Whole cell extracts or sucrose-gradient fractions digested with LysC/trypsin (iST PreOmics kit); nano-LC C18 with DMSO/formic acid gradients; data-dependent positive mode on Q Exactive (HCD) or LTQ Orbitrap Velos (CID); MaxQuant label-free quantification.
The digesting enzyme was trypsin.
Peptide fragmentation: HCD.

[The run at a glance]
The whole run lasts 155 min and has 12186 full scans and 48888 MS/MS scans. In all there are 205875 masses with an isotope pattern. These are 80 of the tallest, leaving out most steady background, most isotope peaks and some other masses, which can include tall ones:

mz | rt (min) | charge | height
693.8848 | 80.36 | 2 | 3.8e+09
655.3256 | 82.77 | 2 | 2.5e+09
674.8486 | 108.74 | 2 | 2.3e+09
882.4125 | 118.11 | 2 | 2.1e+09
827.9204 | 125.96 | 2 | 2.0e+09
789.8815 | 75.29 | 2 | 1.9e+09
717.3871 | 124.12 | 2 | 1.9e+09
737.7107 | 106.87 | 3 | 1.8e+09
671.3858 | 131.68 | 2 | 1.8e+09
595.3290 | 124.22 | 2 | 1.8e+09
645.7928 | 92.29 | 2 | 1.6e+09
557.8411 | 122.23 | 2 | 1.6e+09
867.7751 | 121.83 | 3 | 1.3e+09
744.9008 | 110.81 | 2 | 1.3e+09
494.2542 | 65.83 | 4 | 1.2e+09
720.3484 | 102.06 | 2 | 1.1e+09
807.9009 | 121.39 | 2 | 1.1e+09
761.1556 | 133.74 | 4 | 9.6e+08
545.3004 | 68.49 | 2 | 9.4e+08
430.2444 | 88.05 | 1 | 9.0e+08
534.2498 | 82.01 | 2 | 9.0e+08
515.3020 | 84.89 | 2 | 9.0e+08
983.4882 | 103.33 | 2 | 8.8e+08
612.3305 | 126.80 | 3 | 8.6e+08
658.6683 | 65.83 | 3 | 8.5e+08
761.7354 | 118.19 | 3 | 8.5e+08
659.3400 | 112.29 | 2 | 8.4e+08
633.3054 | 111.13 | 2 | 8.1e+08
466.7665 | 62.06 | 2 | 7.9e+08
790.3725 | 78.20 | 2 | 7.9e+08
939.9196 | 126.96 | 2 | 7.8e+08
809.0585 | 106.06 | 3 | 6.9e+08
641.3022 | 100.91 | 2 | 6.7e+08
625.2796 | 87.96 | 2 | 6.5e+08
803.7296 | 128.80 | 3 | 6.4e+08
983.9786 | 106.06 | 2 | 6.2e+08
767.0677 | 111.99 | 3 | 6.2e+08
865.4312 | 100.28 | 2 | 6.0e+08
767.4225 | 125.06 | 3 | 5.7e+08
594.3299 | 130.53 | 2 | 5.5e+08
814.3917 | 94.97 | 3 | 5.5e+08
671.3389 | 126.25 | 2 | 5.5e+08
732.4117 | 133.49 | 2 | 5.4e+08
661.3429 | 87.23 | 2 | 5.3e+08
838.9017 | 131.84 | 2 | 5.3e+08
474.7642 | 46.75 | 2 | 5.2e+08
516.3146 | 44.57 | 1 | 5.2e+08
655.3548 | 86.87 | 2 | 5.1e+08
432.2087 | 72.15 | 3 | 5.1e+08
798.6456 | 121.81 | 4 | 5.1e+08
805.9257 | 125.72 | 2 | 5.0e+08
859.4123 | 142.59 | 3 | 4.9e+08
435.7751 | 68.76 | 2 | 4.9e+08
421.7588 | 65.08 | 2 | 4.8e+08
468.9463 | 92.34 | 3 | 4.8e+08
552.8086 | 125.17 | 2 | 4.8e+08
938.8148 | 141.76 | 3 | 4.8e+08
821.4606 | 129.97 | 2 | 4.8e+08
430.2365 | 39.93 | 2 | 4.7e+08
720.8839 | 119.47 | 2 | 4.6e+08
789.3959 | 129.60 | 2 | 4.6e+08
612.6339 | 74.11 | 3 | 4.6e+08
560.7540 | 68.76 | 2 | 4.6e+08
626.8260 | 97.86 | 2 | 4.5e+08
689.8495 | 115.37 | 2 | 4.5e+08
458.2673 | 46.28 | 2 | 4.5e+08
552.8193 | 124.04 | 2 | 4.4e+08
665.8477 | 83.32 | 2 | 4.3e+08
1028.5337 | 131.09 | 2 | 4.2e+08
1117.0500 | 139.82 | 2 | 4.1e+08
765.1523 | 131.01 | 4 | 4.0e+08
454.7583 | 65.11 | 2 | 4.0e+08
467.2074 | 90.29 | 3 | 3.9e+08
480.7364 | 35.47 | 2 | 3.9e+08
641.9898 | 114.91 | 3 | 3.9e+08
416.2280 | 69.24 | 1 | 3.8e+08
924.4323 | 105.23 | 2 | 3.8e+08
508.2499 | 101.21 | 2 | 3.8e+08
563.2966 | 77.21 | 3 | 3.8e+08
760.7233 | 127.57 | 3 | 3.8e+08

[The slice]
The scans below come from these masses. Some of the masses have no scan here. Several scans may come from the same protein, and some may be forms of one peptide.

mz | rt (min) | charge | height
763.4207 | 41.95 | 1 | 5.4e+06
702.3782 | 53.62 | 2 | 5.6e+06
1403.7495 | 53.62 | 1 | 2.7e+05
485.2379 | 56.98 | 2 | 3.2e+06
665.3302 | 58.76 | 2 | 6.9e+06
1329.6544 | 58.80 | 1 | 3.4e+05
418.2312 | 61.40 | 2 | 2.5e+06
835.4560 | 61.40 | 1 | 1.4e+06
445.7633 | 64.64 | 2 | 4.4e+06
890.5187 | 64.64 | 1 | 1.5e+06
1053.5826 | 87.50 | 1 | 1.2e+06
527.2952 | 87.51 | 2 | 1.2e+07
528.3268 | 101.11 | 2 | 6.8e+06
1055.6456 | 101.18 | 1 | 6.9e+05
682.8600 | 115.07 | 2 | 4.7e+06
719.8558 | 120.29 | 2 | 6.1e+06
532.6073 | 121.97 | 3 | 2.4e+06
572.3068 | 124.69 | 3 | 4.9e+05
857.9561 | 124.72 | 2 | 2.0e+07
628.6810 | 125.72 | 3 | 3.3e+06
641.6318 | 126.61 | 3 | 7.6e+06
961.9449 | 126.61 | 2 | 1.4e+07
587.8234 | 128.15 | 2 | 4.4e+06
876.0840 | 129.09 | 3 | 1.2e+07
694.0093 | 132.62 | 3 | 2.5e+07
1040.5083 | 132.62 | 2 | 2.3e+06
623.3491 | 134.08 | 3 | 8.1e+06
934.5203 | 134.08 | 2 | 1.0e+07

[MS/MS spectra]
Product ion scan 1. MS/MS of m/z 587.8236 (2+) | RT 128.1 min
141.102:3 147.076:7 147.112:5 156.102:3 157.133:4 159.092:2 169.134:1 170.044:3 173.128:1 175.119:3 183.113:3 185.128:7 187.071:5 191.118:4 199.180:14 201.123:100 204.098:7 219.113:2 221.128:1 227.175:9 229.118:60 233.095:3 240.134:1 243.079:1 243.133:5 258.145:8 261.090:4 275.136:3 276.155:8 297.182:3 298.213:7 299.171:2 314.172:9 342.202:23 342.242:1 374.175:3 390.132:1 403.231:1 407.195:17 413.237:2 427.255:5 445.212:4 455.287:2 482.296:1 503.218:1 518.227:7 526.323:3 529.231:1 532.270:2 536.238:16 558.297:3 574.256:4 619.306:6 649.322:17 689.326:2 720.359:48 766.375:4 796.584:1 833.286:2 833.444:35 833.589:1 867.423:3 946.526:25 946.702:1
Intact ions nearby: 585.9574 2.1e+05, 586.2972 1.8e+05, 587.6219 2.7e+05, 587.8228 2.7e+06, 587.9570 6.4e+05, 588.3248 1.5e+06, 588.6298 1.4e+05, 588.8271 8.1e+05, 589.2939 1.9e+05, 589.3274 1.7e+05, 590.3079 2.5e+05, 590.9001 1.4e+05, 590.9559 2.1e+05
Call: DILLAIEMEK (confident)
Protein: Penicillin-binding protein 1A (mrcA, Q6MRC8)
Marked peaks: 201.123 is a2 | 229.118 is b2 | 720.359 is y6 | 833.444 is y7 | 946.526 is y8 | 342.202 is b3 | 649.322 is y5 | 407.195 is y3 | 536.238 is y4 | 199.180 is int(IL-28) | 314.172 is int(AIE) | 227.175 is int(IL) | 276.155 is y2 | 258.145 is y2-18 | 185.128 is int(LA) | 298.213 is int(LLA) | 518.227 is y4-18 | 147.112 is y1 | 243.133 is int(IE) | 427.255 is int(LAIE) | 157.133 is int(LA-28) | 445.212 is int(AIEM) | 261.090 is int(EM) | 526.323 is b5 | 374.175 is int(IEM) | 233.095 is int(EM-28) | 455.287 is b4 | 503.218 is int(IEME) | 390.132 is int(EME) | 243.079 is int(EM-18)

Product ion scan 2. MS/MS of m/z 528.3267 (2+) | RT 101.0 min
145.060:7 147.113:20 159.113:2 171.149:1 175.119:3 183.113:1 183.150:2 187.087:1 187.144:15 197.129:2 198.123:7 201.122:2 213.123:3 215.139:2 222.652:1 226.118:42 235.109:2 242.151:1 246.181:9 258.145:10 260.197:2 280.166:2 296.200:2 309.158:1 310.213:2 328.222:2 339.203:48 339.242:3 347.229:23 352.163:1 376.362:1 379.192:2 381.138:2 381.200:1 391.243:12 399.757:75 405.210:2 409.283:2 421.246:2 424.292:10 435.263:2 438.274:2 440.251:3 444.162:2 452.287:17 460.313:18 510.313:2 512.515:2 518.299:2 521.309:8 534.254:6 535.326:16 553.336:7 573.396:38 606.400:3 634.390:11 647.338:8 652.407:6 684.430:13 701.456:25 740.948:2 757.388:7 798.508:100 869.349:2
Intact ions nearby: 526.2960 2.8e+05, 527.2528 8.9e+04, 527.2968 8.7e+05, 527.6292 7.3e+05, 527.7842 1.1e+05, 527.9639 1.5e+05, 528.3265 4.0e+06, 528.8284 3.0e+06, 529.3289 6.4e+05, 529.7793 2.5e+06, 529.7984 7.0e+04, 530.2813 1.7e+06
Call: SGLPQLITVK (confident)
Protein: Penicillin-binding protein 1A (mrcA, Q6MRC8)
Marked peaks: 798.508 is y7 | 399.757 is y7^2 | 339.203 is int(LPQ) | 226.118 is int(PQ) | 573.396 is y5 | 701.456 is y6 | 347.229 is y3 | 147.113 is y1 | 460.313 is y4 | 452.287 is int(LPQL) | 187.144 is int(IT-28) | 684.430 is y6-17 | 391.243 is y7-17^2 | 258.145 is b3 | 246.181 is y2 | 145.060 is b2 | 553.336 is int(PQLIT) | 198.123 is int(PQ-28) | 652.407 is int(PQLITV) | 310.213 is int(LIT-18) | 215.139 is int(IT) | 328.222 is int(LIT) | 197.129 is int(IT-18) | 201.122 is int(TV) | 183.113 is int(TV-18) | 242.151 is int(QL)

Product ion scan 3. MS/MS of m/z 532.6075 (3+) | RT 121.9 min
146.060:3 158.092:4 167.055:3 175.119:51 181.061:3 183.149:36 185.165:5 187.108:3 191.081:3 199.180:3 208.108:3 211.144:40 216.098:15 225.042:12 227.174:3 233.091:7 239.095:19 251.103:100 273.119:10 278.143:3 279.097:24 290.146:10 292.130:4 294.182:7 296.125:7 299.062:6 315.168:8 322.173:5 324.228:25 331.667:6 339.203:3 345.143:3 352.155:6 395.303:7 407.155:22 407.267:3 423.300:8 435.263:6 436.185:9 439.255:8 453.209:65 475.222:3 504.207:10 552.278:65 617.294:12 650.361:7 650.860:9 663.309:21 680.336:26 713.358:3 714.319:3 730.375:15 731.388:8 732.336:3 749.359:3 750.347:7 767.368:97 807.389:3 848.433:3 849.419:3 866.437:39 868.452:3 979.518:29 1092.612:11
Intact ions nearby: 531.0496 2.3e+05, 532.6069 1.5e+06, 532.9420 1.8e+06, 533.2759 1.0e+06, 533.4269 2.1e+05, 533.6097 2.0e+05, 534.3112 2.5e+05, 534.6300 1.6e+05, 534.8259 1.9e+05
Call: DYQPLLVSQVYDR (confident)
Protein: Penicillin-binding protein 1A (mrcA, Q6MRC8)
Marked peaks: 251.103 is a2 | 767.368 is y6 | 552.278 is y4 | 453.209 is y3 | 175.119 is y1 | 211.144 is int(PL) | 866.437 is y7 | 183.149 is int(PL-28) | 979.518 is y8 | 680.336 is y5 | 324.228 is int(PLL) | 279.097 is b2 | 407.155 is b3 | 663.309 is y5-17 | 730.375 is b6 | 216.098 is int(SQ) | 617.294 is b5 | 1092.612 is y9 | 290.146 is y2 | 273.119 is y2-17 | 504.207 is b4 | 436.185 is y3-17 | 650.860 is y11-18^2 isotope | 423.300 is int(PLLV) | 315.168 is int(VSQ) | 650.361 is y11-18^2 | 750.347 is y6-17 | 331.667 is y5-18^2 | 292.130 is int(YQ) | 158.092 is y1-17 | 848.433 is y7-18 | 339.203 is int(QPL) | 749.359 is y6-18 | 199.180 is int(LL-28) | 227.174 is int(LL) | 187.108 is int(VS)

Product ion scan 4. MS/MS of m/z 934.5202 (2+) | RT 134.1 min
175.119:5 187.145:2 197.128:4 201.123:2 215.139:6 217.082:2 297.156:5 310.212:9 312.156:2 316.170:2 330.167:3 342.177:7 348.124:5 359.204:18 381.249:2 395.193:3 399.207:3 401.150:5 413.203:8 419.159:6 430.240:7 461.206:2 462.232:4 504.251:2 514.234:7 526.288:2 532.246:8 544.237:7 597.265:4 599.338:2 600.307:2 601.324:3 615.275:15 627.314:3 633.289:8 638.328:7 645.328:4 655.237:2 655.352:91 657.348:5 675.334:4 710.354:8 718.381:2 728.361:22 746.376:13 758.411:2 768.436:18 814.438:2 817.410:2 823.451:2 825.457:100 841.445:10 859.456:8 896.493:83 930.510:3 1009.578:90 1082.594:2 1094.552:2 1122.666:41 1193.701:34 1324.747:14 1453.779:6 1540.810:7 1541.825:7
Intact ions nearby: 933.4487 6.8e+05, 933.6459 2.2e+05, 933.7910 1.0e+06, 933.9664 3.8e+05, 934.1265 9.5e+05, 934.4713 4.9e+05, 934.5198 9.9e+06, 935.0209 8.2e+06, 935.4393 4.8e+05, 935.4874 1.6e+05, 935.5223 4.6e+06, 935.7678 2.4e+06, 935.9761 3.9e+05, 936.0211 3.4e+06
Call: LTLSEMAILAGLPQAPSR (confident)
Protein: Penicillin-binding protein 1A (mrcA, Q6MRC8)
Marked peaks: 825.457 is y8 | 655.352 is y6 | 1009.578 is y10 | 896.493 is y9 | 1122.666 is y11 | 1193.701 is y12 | 728.361 is b7-18 | 768.436 is y7 | 359.204 is y3 | 1324.747 is y13 | 746.376 is b7 | 841.445 is b8-18 | 310.212 is b3-18 | 859.456 is b8 | 1541.825 is y15 isotope | 430.240 is y4 | 1540.810 is y15 | 638.328 is y6-17 | 342.177 is y3-17 | 419.159 is int(SEMA) | 1453.779 is y14 | 215.139 is b2 | 175.119 is y1 | 348.124 is int(SEM) | 297.156 is int(PQA) | 197.128 is b2-18 | 675.334 is b6 | 330.167 is int(LSE) | 312.156 is int(LSE-18) | 217.082 is int(SE) | 187.145 is a2 | 201.123 is int(LS) | 1082.594 is b11-18 | 526.288 is b5-18 | 316.170 is int(MAI) | 718.381 is a7 | 461.206 is int(LSEM)

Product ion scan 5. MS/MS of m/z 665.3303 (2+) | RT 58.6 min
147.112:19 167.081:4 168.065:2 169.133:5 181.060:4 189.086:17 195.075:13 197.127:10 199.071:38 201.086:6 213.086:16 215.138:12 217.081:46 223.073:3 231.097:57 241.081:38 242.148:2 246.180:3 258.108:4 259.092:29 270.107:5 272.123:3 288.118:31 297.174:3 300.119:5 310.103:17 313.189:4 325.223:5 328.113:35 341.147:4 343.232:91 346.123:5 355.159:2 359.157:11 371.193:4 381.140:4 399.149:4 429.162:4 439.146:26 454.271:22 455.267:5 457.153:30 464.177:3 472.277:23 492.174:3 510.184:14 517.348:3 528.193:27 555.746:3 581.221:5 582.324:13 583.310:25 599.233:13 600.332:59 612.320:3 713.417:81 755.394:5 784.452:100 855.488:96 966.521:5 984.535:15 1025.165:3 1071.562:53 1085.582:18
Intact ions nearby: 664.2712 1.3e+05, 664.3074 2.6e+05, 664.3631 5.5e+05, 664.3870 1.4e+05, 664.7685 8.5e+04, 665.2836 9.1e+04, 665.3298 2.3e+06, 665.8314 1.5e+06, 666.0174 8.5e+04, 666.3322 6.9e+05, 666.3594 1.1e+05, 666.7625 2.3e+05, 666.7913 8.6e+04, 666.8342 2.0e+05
Call: EESEAAIQEPVK (confident)
Protein: Penicillin-binding protein 1A (mrcA, Q6MRC8)
Marked peaks: 784.452 is y7 | 855.488 is y8 | 343.232 is y3 | 713.417 is y6 | 600.332 is y5 | 231.097 is a2 | 1071.562 is y10 | 217.081 is int(ES) | 241.081 is b2-18 | 199.071 is int(ES-18) | 328.113 is b3-18 | 288.118 is int(SEA) | 457.153 is b4-18 | 259.092 is b2 | 528.193 is b5-18 | 583.310 is y5-17 | 472.277 is y4 | 147.112 is y1 | 189.086 is int(ES-28) | 984.535 is y9 | 599.233 is b6-18 | 582.324 is y5-18 | 359.157 is int(SEAA) | 197.127 is int(PV) | 201.086 is int(EA) | 169.133 is int(PV-28) | 270.107 is int(SEA-18) | 966.521 is y9-18 | 325.223 is y3-18 | 346.123 is b3 | 258.108 is int(QE) | 371.193 is int(IQE) | 246.180 is y2 | 272.123 is int(EAA) | 355.159 is int(QEP) | 242.148 is int(IQ)

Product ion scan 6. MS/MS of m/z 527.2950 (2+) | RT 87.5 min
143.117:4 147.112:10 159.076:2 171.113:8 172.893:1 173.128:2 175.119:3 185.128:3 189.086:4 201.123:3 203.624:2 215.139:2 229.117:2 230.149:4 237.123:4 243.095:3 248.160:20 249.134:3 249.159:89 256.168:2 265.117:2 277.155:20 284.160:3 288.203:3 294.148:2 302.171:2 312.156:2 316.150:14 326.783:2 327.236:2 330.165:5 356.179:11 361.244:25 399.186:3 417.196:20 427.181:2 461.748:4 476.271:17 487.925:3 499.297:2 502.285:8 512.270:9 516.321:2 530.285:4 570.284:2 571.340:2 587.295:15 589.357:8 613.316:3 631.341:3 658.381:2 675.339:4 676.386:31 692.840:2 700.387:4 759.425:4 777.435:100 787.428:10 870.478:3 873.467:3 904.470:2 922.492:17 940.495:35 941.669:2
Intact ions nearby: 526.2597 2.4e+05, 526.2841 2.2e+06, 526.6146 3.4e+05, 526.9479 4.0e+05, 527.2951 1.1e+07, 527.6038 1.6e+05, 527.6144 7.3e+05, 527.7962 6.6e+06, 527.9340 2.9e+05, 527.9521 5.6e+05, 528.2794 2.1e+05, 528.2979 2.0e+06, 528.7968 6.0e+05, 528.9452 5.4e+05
Call: IYTSLDLTK (confident)
Protein: Penicillin-binding protein 1A (mrcA, Q6MRC8)
Marked peaks: 777.435 is y7 | 249.159 is a2 | 940.495 is y8 | 676.386 is y6 | 361.244 is y3 | 417.196 is int(TSLD) | 277.155 is b2 | 248.160 is y2 | 476.271 is y4 | 922.492 is y8-18 | 316.150 is int(SLD) | 147.112 is y1 | 589.357 is y5 | 330.165 is int(DLT) | 675.339 is b6-18 | 237.123 is int(YT-28) | 759.425 is y7-18 | 189.086 is int(TS) | 461.748 is y8-18^2 | 230.149 is y2-18 | 284.160 is int(TSL-18) | 201.123 is int(SL) | 229.117 is int(LD) | 571.340 is y5-18 | 658.381 is y6-18 | 215.139 is int(LT) | 173.128 is int(SL-28) | 265.117 is int(YT) | 302.171 is int(TSL) | 312.156 is int(DLT-18)

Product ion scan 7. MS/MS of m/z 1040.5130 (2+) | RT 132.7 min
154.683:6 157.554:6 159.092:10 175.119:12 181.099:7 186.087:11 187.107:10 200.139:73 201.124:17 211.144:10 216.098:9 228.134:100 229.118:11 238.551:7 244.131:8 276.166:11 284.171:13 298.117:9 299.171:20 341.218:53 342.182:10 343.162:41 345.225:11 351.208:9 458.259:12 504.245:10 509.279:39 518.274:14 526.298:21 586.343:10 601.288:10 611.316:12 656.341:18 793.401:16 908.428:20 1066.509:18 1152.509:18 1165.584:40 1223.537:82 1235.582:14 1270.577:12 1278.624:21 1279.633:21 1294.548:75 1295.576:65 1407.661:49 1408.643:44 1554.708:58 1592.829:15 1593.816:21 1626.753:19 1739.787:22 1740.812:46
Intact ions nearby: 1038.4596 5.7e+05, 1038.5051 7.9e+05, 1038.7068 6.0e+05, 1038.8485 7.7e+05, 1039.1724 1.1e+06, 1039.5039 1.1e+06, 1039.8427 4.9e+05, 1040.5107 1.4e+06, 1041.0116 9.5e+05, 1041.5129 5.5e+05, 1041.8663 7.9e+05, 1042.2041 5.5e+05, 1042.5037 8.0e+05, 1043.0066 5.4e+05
Call: NLINAFLAAEDDQFFSHK (confident)
Protein: Penicillin-binding protein 1A (mrcA, Q6MRC8)
Marked peaks: 228.134 is b2 | 1223.537 is y10 | 1294.548 is y11 | 200.139 is a2 | 1554.708 is y13 | 341.218 is b3 | 1407.661 is y12 | 509.279 is b5-17 | 1739.787 is y15 | 526.298 is b5 | 908.428 is y7 | 299.171 is int(INA) | 656.341 is b6-17 | 1152.509 is y9 | 793.401 is y6 | 518.274 is y4 | 284.171 is y2 | 1270.577 is b12-17 | 186.087 is int(NA)

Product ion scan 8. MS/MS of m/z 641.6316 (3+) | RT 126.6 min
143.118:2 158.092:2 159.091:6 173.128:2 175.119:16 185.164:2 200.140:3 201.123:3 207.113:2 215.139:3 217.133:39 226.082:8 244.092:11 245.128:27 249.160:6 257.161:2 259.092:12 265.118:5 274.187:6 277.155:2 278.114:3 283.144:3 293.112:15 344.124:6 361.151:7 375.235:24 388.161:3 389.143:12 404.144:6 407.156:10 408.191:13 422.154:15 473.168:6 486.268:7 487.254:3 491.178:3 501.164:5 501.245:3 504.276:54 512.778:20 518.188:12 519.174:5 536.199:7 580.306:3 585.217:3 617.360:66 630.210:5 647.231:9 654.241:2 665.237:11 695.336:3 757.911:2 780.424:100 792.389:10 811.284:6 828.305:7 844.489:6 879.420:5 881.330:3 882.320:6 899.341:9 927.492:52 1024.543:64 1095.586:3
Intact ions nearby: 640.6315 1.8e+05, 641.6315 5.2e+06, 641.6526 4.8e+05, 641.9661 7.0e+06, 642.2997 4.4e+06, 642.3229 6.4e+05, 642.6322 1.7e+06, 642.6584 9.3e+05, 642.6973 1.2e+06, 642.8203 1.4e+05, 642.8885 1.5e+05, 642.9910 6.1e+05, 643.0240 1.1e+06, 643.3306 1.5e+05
Call: ENYEEYAPFYLETVR (confident)
Protein: Penicillin-binding protein 1A (mrcA, Q6MRC8)
Marked peaks: 780.424 is y6 | 617.360 is y5 | 1024.543 is y8 | 504.276 is y4 | 927.492 is y7 | 217.133 is int(PF-28) | 245.128 is int(PF) | 375.235 is y3 | 512.778 is y8^2 | 175.119 is y1 | 293.112 is int(YE) | 422.154 is int(YEE) | 408.191 is int(PFY) | 389.143 is b3-18 | 259.092 is int(EE) | 518.188 is b4-18 | 665.237 is b5 | 244.092 is b2 | 407.156 is b3 | 899.341 is b7 | 647.231 is b5-18 | 226.082 is b2-18 | 536.199 is b4 | 828.305 is b6 | 486.268 is y4-18 | 404.144 is int(YEE-18) | 274.187 is y2 | 249.160 is int(YL-28) | 882.320 is b7-17 | 811.284 is b6-17 | 519.174 is b4-17 | 265.118 is int(YE-28) | 585.217 is int(YEEY) | 201.123 is int(TV) | 1095.586 is y9 | 881.330 is b7-18 | 278.114 is int(NY) | 487.254 is y4-17 | 277.155 is int(YL) | 173.128 is int(TV-28) | 158.092 is y1-17 | 257.161 is y2-17

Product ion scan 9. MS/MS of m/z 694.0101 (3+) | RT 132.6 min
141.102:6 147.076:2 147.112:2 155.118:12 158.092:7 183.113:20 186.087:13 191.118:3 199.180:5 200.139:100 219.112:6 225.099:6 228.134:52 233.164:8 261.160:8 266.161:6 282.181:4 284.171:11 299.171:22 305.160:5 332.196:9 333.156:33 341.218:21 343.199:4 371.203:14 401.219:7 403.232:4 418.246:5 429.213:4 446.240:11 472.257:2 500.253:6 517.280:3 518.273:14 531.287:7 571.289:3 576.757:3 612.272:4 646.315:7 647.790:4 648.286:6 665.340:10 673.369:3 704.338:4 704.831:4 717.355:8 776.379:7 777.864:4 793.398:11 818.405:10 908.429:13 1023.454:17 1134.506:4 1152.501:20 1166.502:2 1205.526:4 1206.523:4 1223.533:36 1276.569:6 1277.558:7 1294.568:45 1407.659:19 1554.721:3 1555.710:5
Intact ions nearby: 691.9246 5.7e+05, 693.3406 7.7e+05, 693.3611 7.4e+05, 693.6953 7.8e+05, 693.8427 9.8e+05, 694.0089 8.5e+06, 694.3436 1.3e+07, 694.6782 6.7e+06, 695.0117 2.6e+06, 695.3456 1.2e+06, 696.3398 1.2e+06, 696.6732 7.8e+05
Same neutral mass as scan 7, in a different charge state and at about the same time. Recurring here: that scan's y4, y6, y7, y9, y10, y11, y12 and y13.
Call: NLINAFLAAEDDQFFSHK (confident)
Protein: Penicillin-binding protein 1A (mrcA, Q6MRC8)
Marked peaks: 200.139 is a2 | 228.134 is b2 | 1294.568 is y11 | 1223.533 is y10 | 333.156 is int(NAF) | 299.171 is int(INA) | 341.218 is b3 | 1152.501 is y9 | 1407.659 is y12 | 1023.454 is y8 | 518.273 is y4 | 371.203 is y3 | 908.429 is y7 | 186.087 is int(NA) | 793.398 is y6 | 446.240 is int(INAF) | 284.171 is y2 | 665.340 is y5 | 332.196 is int(AFL) | 233.164 is int(FL-28) | 261.160 is int(FL) | 158.092 is int(NA-28) | 776.379 is y6-17 | 1277.558 is y11-17 | 219.112 is int(AF) | 648.286 is y11^2 isotope | 266.161 is y2-18 | 225.099 is int(SH) | 1276.569 is y11-18 | 612.272 is y10^2 | 647.790 is y11^2 | 403.232 is int(AFLA) | 1206.523 is y10-17 | 1205.526 is y10-18 | 704.338 is y12^2 | 777.864 is y13^2 | 191.118 is int(AF-28) | 576.757 is y9^2 | 1554.721 is y13 | 673.369 is b6 | 147.112 is y1

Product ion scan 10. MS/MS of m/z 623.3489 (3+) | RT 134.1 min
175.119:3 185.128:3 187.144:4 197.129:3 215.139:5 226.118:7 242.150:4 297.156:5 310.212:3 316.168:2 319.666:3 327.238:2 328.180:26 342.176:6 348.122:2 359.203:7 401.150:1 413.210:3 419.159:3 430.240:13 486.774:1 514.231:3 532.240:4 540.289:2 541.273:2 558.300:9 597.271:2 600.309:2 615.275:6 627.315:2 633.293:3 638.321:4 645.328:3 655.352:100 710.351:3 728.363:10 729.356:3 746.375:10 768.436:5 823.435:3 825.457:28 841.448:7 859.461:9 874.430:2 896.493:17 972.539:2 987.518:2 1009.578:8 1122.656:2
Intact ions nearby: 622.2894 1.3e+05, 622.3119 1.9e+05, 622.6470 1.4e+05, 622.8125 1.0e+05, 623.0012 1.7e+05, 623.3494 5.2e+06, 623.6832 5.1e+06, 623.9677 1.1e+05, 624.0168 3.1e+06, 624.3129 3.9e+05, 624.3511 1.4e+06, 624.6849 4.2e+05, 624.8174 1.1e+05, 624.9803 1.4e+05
Same neutral mass as scan 4, at another charge and at about the same time. The peaks in common include that scan's y3, y4, y6, y7, y8, y9, y10 and y11.
Call: LTLSEMAILAGLPQAPSR (confident)
Protein: Penicillin-binding protein 1A (mrcA, Q6MRC8)
Marked peaks: 655.352 is y6 | 825.457 is y8 | 328.180 is y6^2 | 896.493 is y9 | 430.240 is y4 | 746.375 is b7 | 728.363 is b7-18 | 558.300 is y5 | 859.461 is b8 | 1009.578 is y10 | 359.203 is y3 | 226.118 is int(PQ) | 841.448 is b8-18 | 342.176 is y3-17 | 215.139 is b2 | 297.156 is int(PQA) | 768.436 is y7 | 242.150 is int(LAG) | 187.144 is a2 | 638.321 is y6-17 | 197.129 is b2-18 | 413.210 is y4-17 | 185.128 is int(AI) | 319.666 is y6-17^2 | 175.119 is y1 | 310.212 is b3-18 | 419.159 is int(SEMA) | 541.273 is y5-17 | 348.122 is int(SEM) | 1122.656 is y11 | 316.168 is int(MAI) | 972.539 is b9 | 540.289 is y5-18

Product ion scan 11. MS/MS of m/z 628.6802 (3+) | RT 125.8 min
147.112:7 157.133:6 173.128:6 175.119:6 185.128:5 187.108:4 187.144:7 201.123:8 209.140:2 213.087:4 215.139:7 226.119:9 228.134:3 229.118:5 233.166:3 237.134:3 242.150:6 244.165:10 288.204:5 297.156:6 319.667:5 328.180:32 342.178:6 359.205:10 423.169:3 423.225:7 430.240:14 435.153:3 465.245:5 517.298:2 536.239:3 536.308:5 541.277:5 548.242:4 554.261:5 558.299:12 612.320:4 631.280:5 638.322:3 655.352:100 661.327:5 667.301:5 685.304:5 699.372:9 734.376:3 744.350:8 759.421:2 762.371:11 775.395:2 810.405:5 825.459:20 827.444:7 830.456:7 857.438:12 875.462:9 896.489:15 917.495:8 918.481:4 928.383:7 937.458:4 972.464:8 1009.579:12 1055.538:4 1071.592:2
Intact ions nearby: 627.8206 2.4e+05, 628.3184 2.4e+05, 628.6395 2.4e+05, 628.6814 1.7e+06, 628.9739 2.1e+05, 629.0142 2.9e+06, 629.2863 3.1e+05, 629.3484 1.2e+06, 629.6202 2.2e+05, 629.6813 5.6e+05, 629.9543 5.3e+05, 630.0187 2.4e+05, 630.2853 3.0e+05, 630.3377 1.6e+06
Relative to scan 4, the neutral mass is about 15.99 Da heavier. Shared peaks include that scan's b2, y1, y3, y4, y6, y8, y9 and y10. Moved by the same mass: scan 4's b7 to 762.371, b8 to 875.462.
Call: LTLSEM[Oxidation]AILAGLPQAPSR (confident)
Protein: Penicillin-binding protein 1A (mrcA, Q6MRC8)
Marked peaks: 655.352 is y6 | 328.180 is y6^2 | 825.459 is y8 | 896.489 is y9 | 430.240 is y4 | 857.438 is b8-18 | 558.299 is y5 | 1009.579 is y10 | 762.371 is b7 | 359.205 is y3 | 226.119 is int(PQ) | 875.462 is b8 | 201.123 is int(LS) | 187.144 is a2 | 215.139 is b2 | 173.128 is int(LS-28) | 342.178 is y3-17 | 157.133 is int(AI-28) | 242.150 is int(LAG) | 297.156 is int(PQA) | 175.119 is y1 | 319.667 is y6-17^2 | 541.277 is y5-17 | 185.128 is int(AI) | 435.153 is int(SEM[Oxidation]A) | 734.376 is a7 | 638.322 is y6-17
Likely also present: TDHSIMQDMQYIFEK (3+, m/z 629.29): 147.112 is y1 | 423.225 is y3 | 536.308 is y4 | 554.261 is b5 | 699.372 is y5 | 928.383 is b8

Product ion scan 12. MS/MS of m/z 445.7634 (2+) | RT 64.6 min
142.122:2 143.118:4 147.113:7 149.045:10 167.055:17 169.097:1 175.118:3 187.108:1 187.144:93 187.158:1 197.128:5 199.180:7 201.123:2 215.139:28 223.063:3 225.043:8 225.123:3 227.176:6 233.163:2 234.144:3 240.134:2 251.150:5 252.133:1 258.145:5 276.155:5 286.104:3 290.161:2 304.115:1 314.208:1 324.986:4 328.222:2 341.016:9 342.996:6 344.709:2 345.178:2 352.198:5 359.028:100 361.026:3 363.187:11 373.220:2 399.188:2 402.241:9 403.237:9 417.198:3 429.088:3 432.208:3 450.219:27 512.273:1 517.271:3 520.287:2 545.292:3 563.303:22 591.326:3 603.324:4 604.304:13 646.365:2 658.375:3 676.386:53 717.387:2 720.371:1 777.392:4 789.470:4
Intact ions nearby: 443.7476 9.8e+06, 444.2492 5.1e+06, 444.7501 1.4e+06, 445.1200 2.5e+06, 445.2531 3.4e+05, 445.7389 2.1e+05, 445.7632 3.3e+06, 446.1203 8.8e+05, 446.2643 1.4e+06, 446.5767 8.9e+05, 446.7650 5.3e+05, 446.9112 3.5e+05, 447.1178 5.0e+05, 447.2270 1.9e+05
Call: TLLLSSEK (confident)
Protein: Penicillin-binding protein 1A (mrcA, Q6MRC8)
Marked peaks: 187.144 is a2 | 676.386 is y6 | 215.139 is b2 | 450.219 is y4 | 563.303 is y5 | 363.187 is y3 | 199.180 is int(LL-28) | 147.113 is y1 | 227.176 is int(LL) | 258.145 is y2-18 | 197.128 is b2-18 | 276.155 is y2 | 789.470 is y7 | 658.375 is y6-18 | 432.208 is y4-18 | 545.292 is y5-18 | 417.198 is int(LSSE) | 286.104 is int(SSE-18) | 328.222 is b3 | 201.123 is int(LS) | 345.178 is y3-18 | 314.208 is int(LLS) | 304.115 is int(SSE)

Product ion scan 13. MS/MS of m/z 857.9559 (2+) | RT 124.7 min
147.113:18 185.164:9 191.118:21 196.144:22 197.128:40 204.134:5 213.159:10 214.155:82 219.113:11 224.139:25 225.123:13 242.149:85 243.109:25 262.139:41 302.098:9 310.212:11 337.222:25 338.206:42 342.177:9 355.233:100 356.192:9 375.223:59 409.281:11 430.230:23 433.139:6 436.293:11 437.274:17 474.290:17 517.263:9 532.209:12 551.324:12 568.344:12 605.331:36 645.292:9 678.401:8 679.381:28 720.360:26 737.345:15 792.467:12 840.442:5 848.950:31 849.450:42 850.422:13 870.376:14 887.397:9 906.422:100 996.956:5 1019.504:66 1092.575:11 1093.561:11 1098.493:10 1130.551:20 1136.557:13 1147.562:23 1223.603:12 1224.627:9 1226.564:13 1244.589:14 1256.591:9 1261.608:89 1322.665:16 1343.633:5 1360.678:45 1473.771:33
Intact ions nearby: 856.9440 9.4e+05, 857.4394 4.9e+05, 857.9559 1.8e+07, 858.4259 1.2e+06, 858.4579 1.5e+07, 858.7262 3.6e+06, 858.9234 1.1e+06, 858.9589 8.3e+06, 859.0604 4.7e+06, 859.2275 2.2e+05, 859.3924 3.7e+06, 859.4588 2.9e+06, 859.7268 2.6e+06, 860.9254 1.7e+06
Call: QLLVNQLGEDMVLDK (confident)
Protein: Penicillin-binding protein 1A (mrcA, Q6MRC8)
Marked peaks: 906.422 is y8 | 355.233 is b3 | 1261.608 is y11 | 242.149 is b2 | 214.155 is a2 | 1019.504 is y9 | 375.223 is y3 | 1360.678 is y12 | 849.450 is precursor-18^2 isotope | 338.206 is b3-17 | 262.139 is y2 | 605.331 is y5 | 1473.771 is y13 | 848.950 is precursor-18^2 | 679.381 is b6-17 | 720.360 is y6 | 243.109 is int(NQ) | 337.222 is b3-18 | 224.139 is b2-18 | 1147.562 is y10 | 147.113 is y1 | 437.274 is b4-17 | 474.290 is y4 | 1322.665 is b12-18 | 1244.589 is y11-17 | 225.123 is b2-17 | 1223.603 is b11-18 | 792.467 is b7-17 | 568.344 is b5 | 551.324 is b5-17 | 436.293 is b4-18 | 1092.575 is b10-18 | 213.159 is int(LV) | 342.177 is int(VNQ) | 356.192 is int(NQL) | 185.164 is int(LV-28) | 302.098 is int(GED) | 433.139 is int(GEDM)
Likely also present: AFYAEYTAYHTMFGAIGYSPEGK (3+, m/z 858.73): 204.134 is y2 | 219.113 is b2 | 430.230 is y4 | 517.263 is y5 | 737.345 is y7 | 1256.591 is y12

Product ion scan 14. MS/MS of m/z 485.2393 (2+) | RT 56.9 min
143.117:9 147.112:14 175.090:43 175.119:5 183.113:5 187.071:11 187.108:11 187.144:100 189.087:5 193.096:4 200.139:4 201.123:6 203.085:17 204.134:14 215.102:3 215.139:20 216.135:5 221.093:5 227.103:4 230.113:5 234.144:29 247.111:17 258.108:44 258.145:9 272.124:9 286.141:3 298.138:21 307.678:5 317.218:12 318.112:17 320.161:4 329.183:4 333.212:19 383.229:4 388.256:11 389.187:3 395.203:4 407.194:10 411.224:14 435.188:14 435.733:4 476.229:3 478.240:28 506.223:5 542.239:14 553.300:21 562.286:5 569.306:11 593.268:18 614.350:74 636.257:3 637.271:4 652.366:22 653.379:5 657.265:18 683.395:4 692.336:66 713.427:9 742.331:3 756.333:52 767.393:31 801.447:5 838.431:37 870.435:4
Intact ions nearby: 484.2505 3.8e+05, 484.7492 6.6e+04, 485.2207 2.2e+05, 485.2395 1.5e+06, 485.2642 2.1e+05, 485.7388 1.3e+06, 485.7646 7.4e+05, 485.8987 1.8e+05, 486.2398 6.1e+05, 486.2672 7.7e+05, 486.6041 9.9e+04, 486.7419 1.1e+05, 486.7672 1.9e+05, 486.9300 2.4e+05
Call: MADVGYVSK (confident)
Protein: Penicillin-binding protein 1A (mrcA, Q6MRC8)
Marked peaks: 175.090 is a2 | 838.431 is y8 | 767.393 is y7 | 234.144 is y2 | 652.366 is y6 | 553.300 is y5 | 333.212 is y3 | 203.085 is b2 | 318.112 is b3 | 147.112 is y1 | 435.188 is int(DVGY) | 407.194 is int(GYVS) | 272.124 is int(DVG) | 216.135 is y2-18 | 637.271 is b6 | 320.161 is int(VGY) | 286.141 is int(ADV) | 476.229 is precursor-18^2

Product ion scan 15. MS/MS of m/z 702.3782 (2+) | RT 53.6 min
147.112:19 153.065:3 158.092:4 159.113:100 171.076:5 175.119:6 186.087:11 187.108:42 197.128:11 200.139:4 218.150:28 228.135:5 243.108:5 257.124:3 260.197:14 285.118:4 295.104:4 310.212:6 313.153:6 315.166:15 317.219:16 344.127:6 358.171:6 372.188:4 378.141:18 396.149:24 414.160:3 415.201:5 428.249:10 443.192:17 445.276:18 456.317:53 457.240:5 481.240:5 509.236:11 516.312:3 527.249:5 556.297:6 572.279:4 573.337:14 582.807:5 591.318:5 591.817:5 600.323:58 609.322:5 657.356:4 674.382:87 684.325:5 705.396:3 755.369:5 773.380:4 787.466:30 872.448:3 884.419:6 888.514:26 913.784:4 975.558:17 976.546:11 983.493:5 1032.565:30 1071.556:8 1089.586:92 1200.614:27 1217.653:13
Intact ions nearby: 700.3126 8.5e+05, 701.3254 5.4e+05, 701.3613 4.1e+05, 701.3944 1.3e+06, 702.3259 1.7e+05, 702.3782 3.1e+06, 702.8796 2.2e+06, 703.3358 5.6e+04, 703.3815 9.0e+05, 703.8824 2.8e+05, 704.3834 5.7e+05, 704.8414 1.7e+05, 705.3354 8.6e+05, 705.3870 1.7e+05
Call: SVQGGSTITQQVAK (confident)
Protein: Penicillin-binding protein 1A (mrcA, Q6MRC8)
Marked peaks: 159.113 is a2 | 1089.586 is y11 | 674.382 is y6 | 600.323 is y12-18^2 | 187.108 is b2 | 1032.565 is y10 | 787.466 is y7 | 218.150 is y2 | 1200.614 is y12-17 | 888.514 is y8 | 147.112 is y1 | 445.276 is y4 | 317.219 is y3 | 315.166 is b3 | 573.337 is y5 | 1217.653 is y12 | 186.087 is int(QG) | 428.249 is y4-17 | 358.171 is int(TQQ) | 243.108 is int(QGG) | 609.322 is y12^2 | 228.135 is int(VQ) | 457.240 is int(TQQV) | 200.139 is y2-18 | 372.188 is b4 | 657.356 is y6-17 | 158.092 is int(QG-28) | 257.124 is int(QQ)

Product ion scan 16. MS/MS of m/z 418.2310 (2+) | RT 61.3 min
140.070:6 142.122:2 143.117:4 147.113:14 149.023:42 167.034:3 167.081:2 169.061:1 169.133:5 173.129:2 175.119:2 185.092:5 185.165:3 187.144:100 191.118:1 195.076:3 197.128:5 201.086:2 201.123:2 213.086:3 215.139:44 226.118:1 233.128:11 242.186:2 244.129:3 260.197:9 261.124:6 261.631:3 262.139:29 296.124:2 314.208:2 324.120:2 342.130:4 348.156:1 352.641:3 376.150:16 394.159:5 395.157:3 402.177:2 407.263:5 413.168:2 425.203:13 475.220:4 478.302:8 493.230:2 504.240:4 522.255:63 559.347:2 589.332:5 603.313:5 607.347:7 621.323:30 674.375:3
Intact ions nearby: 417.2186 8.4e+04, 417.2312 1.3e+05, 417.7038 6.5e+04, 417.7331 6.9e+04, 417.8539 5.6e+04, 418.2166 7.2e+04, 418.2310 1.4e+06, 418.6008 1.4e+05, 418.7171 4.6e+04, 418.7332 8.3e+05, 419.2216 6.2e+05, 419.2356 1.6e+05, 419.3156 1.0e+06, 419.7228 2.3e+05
Call: TLVPYDK (confident)
Protein: Penicillin-binding protein 1A (mrcA, Q6MRC8)
Marked peaks: 187.144 is a2 | 522.255 is y4 | 215.139 is b2 | 621.323 is y5 | 262.139 is y2 | 376.150 is int(PYD) | 147.113 is y1 | 425.203 is y3 | 233.128 is int(PY-28) | 261.124 is int(PY) | 197.128 is b2-18 | 603.313 is y5-18 | 475.220 is int(VPYD) | 504.240 is y4-18 | 261.631 is y4^2 | 244.129 is y2-18 | 314.208 is b3

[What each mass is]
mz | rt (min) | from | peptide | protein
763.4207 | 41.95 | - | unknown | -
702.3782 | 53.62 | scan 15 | SVQGGSTITQQVAK | mrcA
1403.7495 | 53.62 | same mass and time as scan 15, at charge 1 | SVQGGSTITQQVAK | mrcA
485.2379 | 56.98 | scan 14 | MADVGYVSK | mrcA
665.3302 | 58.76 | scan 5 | EESEAAIQEPVK | mrcA
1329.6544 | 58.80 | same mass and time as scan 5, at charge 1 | EESEAAIQEPVK | mrcA
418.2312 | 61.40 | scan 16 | TLVPYDK | mrcA
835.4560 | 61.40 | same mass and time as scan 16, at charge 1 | TLVPYDK | mrcA
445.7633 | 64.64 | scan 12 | TLLLSSEK | mrcA
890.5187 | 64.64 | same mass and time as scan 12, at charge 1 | TLLLSSEK | mrcA
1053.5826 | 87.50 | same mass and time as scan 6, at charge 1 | IYTSLDLTK | mrcA
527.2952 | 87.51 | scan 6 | IYTSLDLTK | mrcA
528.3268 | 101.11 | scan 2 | SGLPQLITVK | mrcA
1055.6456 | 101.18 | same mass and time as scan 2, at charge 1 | SGLPQLITVK | mrcA
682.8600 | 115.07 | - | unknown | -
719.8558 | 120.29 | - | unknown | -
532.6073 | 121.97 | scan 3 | DYQPLLVSQVYDR | mrcA
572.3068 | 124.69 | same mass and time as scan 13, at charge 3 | QLLVNQLGEDMVLDK | mrcA
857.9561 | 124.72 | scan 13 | QLLVNQLGEDMVLDK | mrcA
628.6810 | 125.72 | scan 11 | LTLSEM[Oxidation]AILAGLPQAPSR | mrcA
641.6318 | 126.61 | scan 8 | ENYEEYAPFYLETVR | mrcA
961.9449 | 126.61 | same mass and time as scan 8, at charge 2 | ENYEEYAPFYLETVR | mrcA
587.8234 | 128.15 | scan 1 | DILLAIEMEK | mrcA
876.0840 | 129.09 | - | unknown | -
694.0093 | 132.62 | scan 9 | NLINAFLAAEDDQFFSHK | mrcA
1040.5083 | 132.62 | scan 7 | NLINAFLAAEDDQFFSHK | mrcA
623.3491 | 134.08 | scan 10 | LTLSEMAILAGLPQAPSR | mrcA
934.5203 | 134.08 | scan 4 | LTLSEMAILAGLPQAPSR | mrcA

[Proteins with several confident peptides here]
- Scans 1, 2, 3, 4, 5, 6, 7, 8, 9, 10, 11, 12, 13, 14, 15 and 16: 13 peptides of Penicillin-binding protein 1A (mrcA, Q6MRC8). These scans cover residues 36-58, 72-78, 82-99, 119-140, 148-157, 196-213, 234-254, 259-288 and 292-300 of its 898 residues.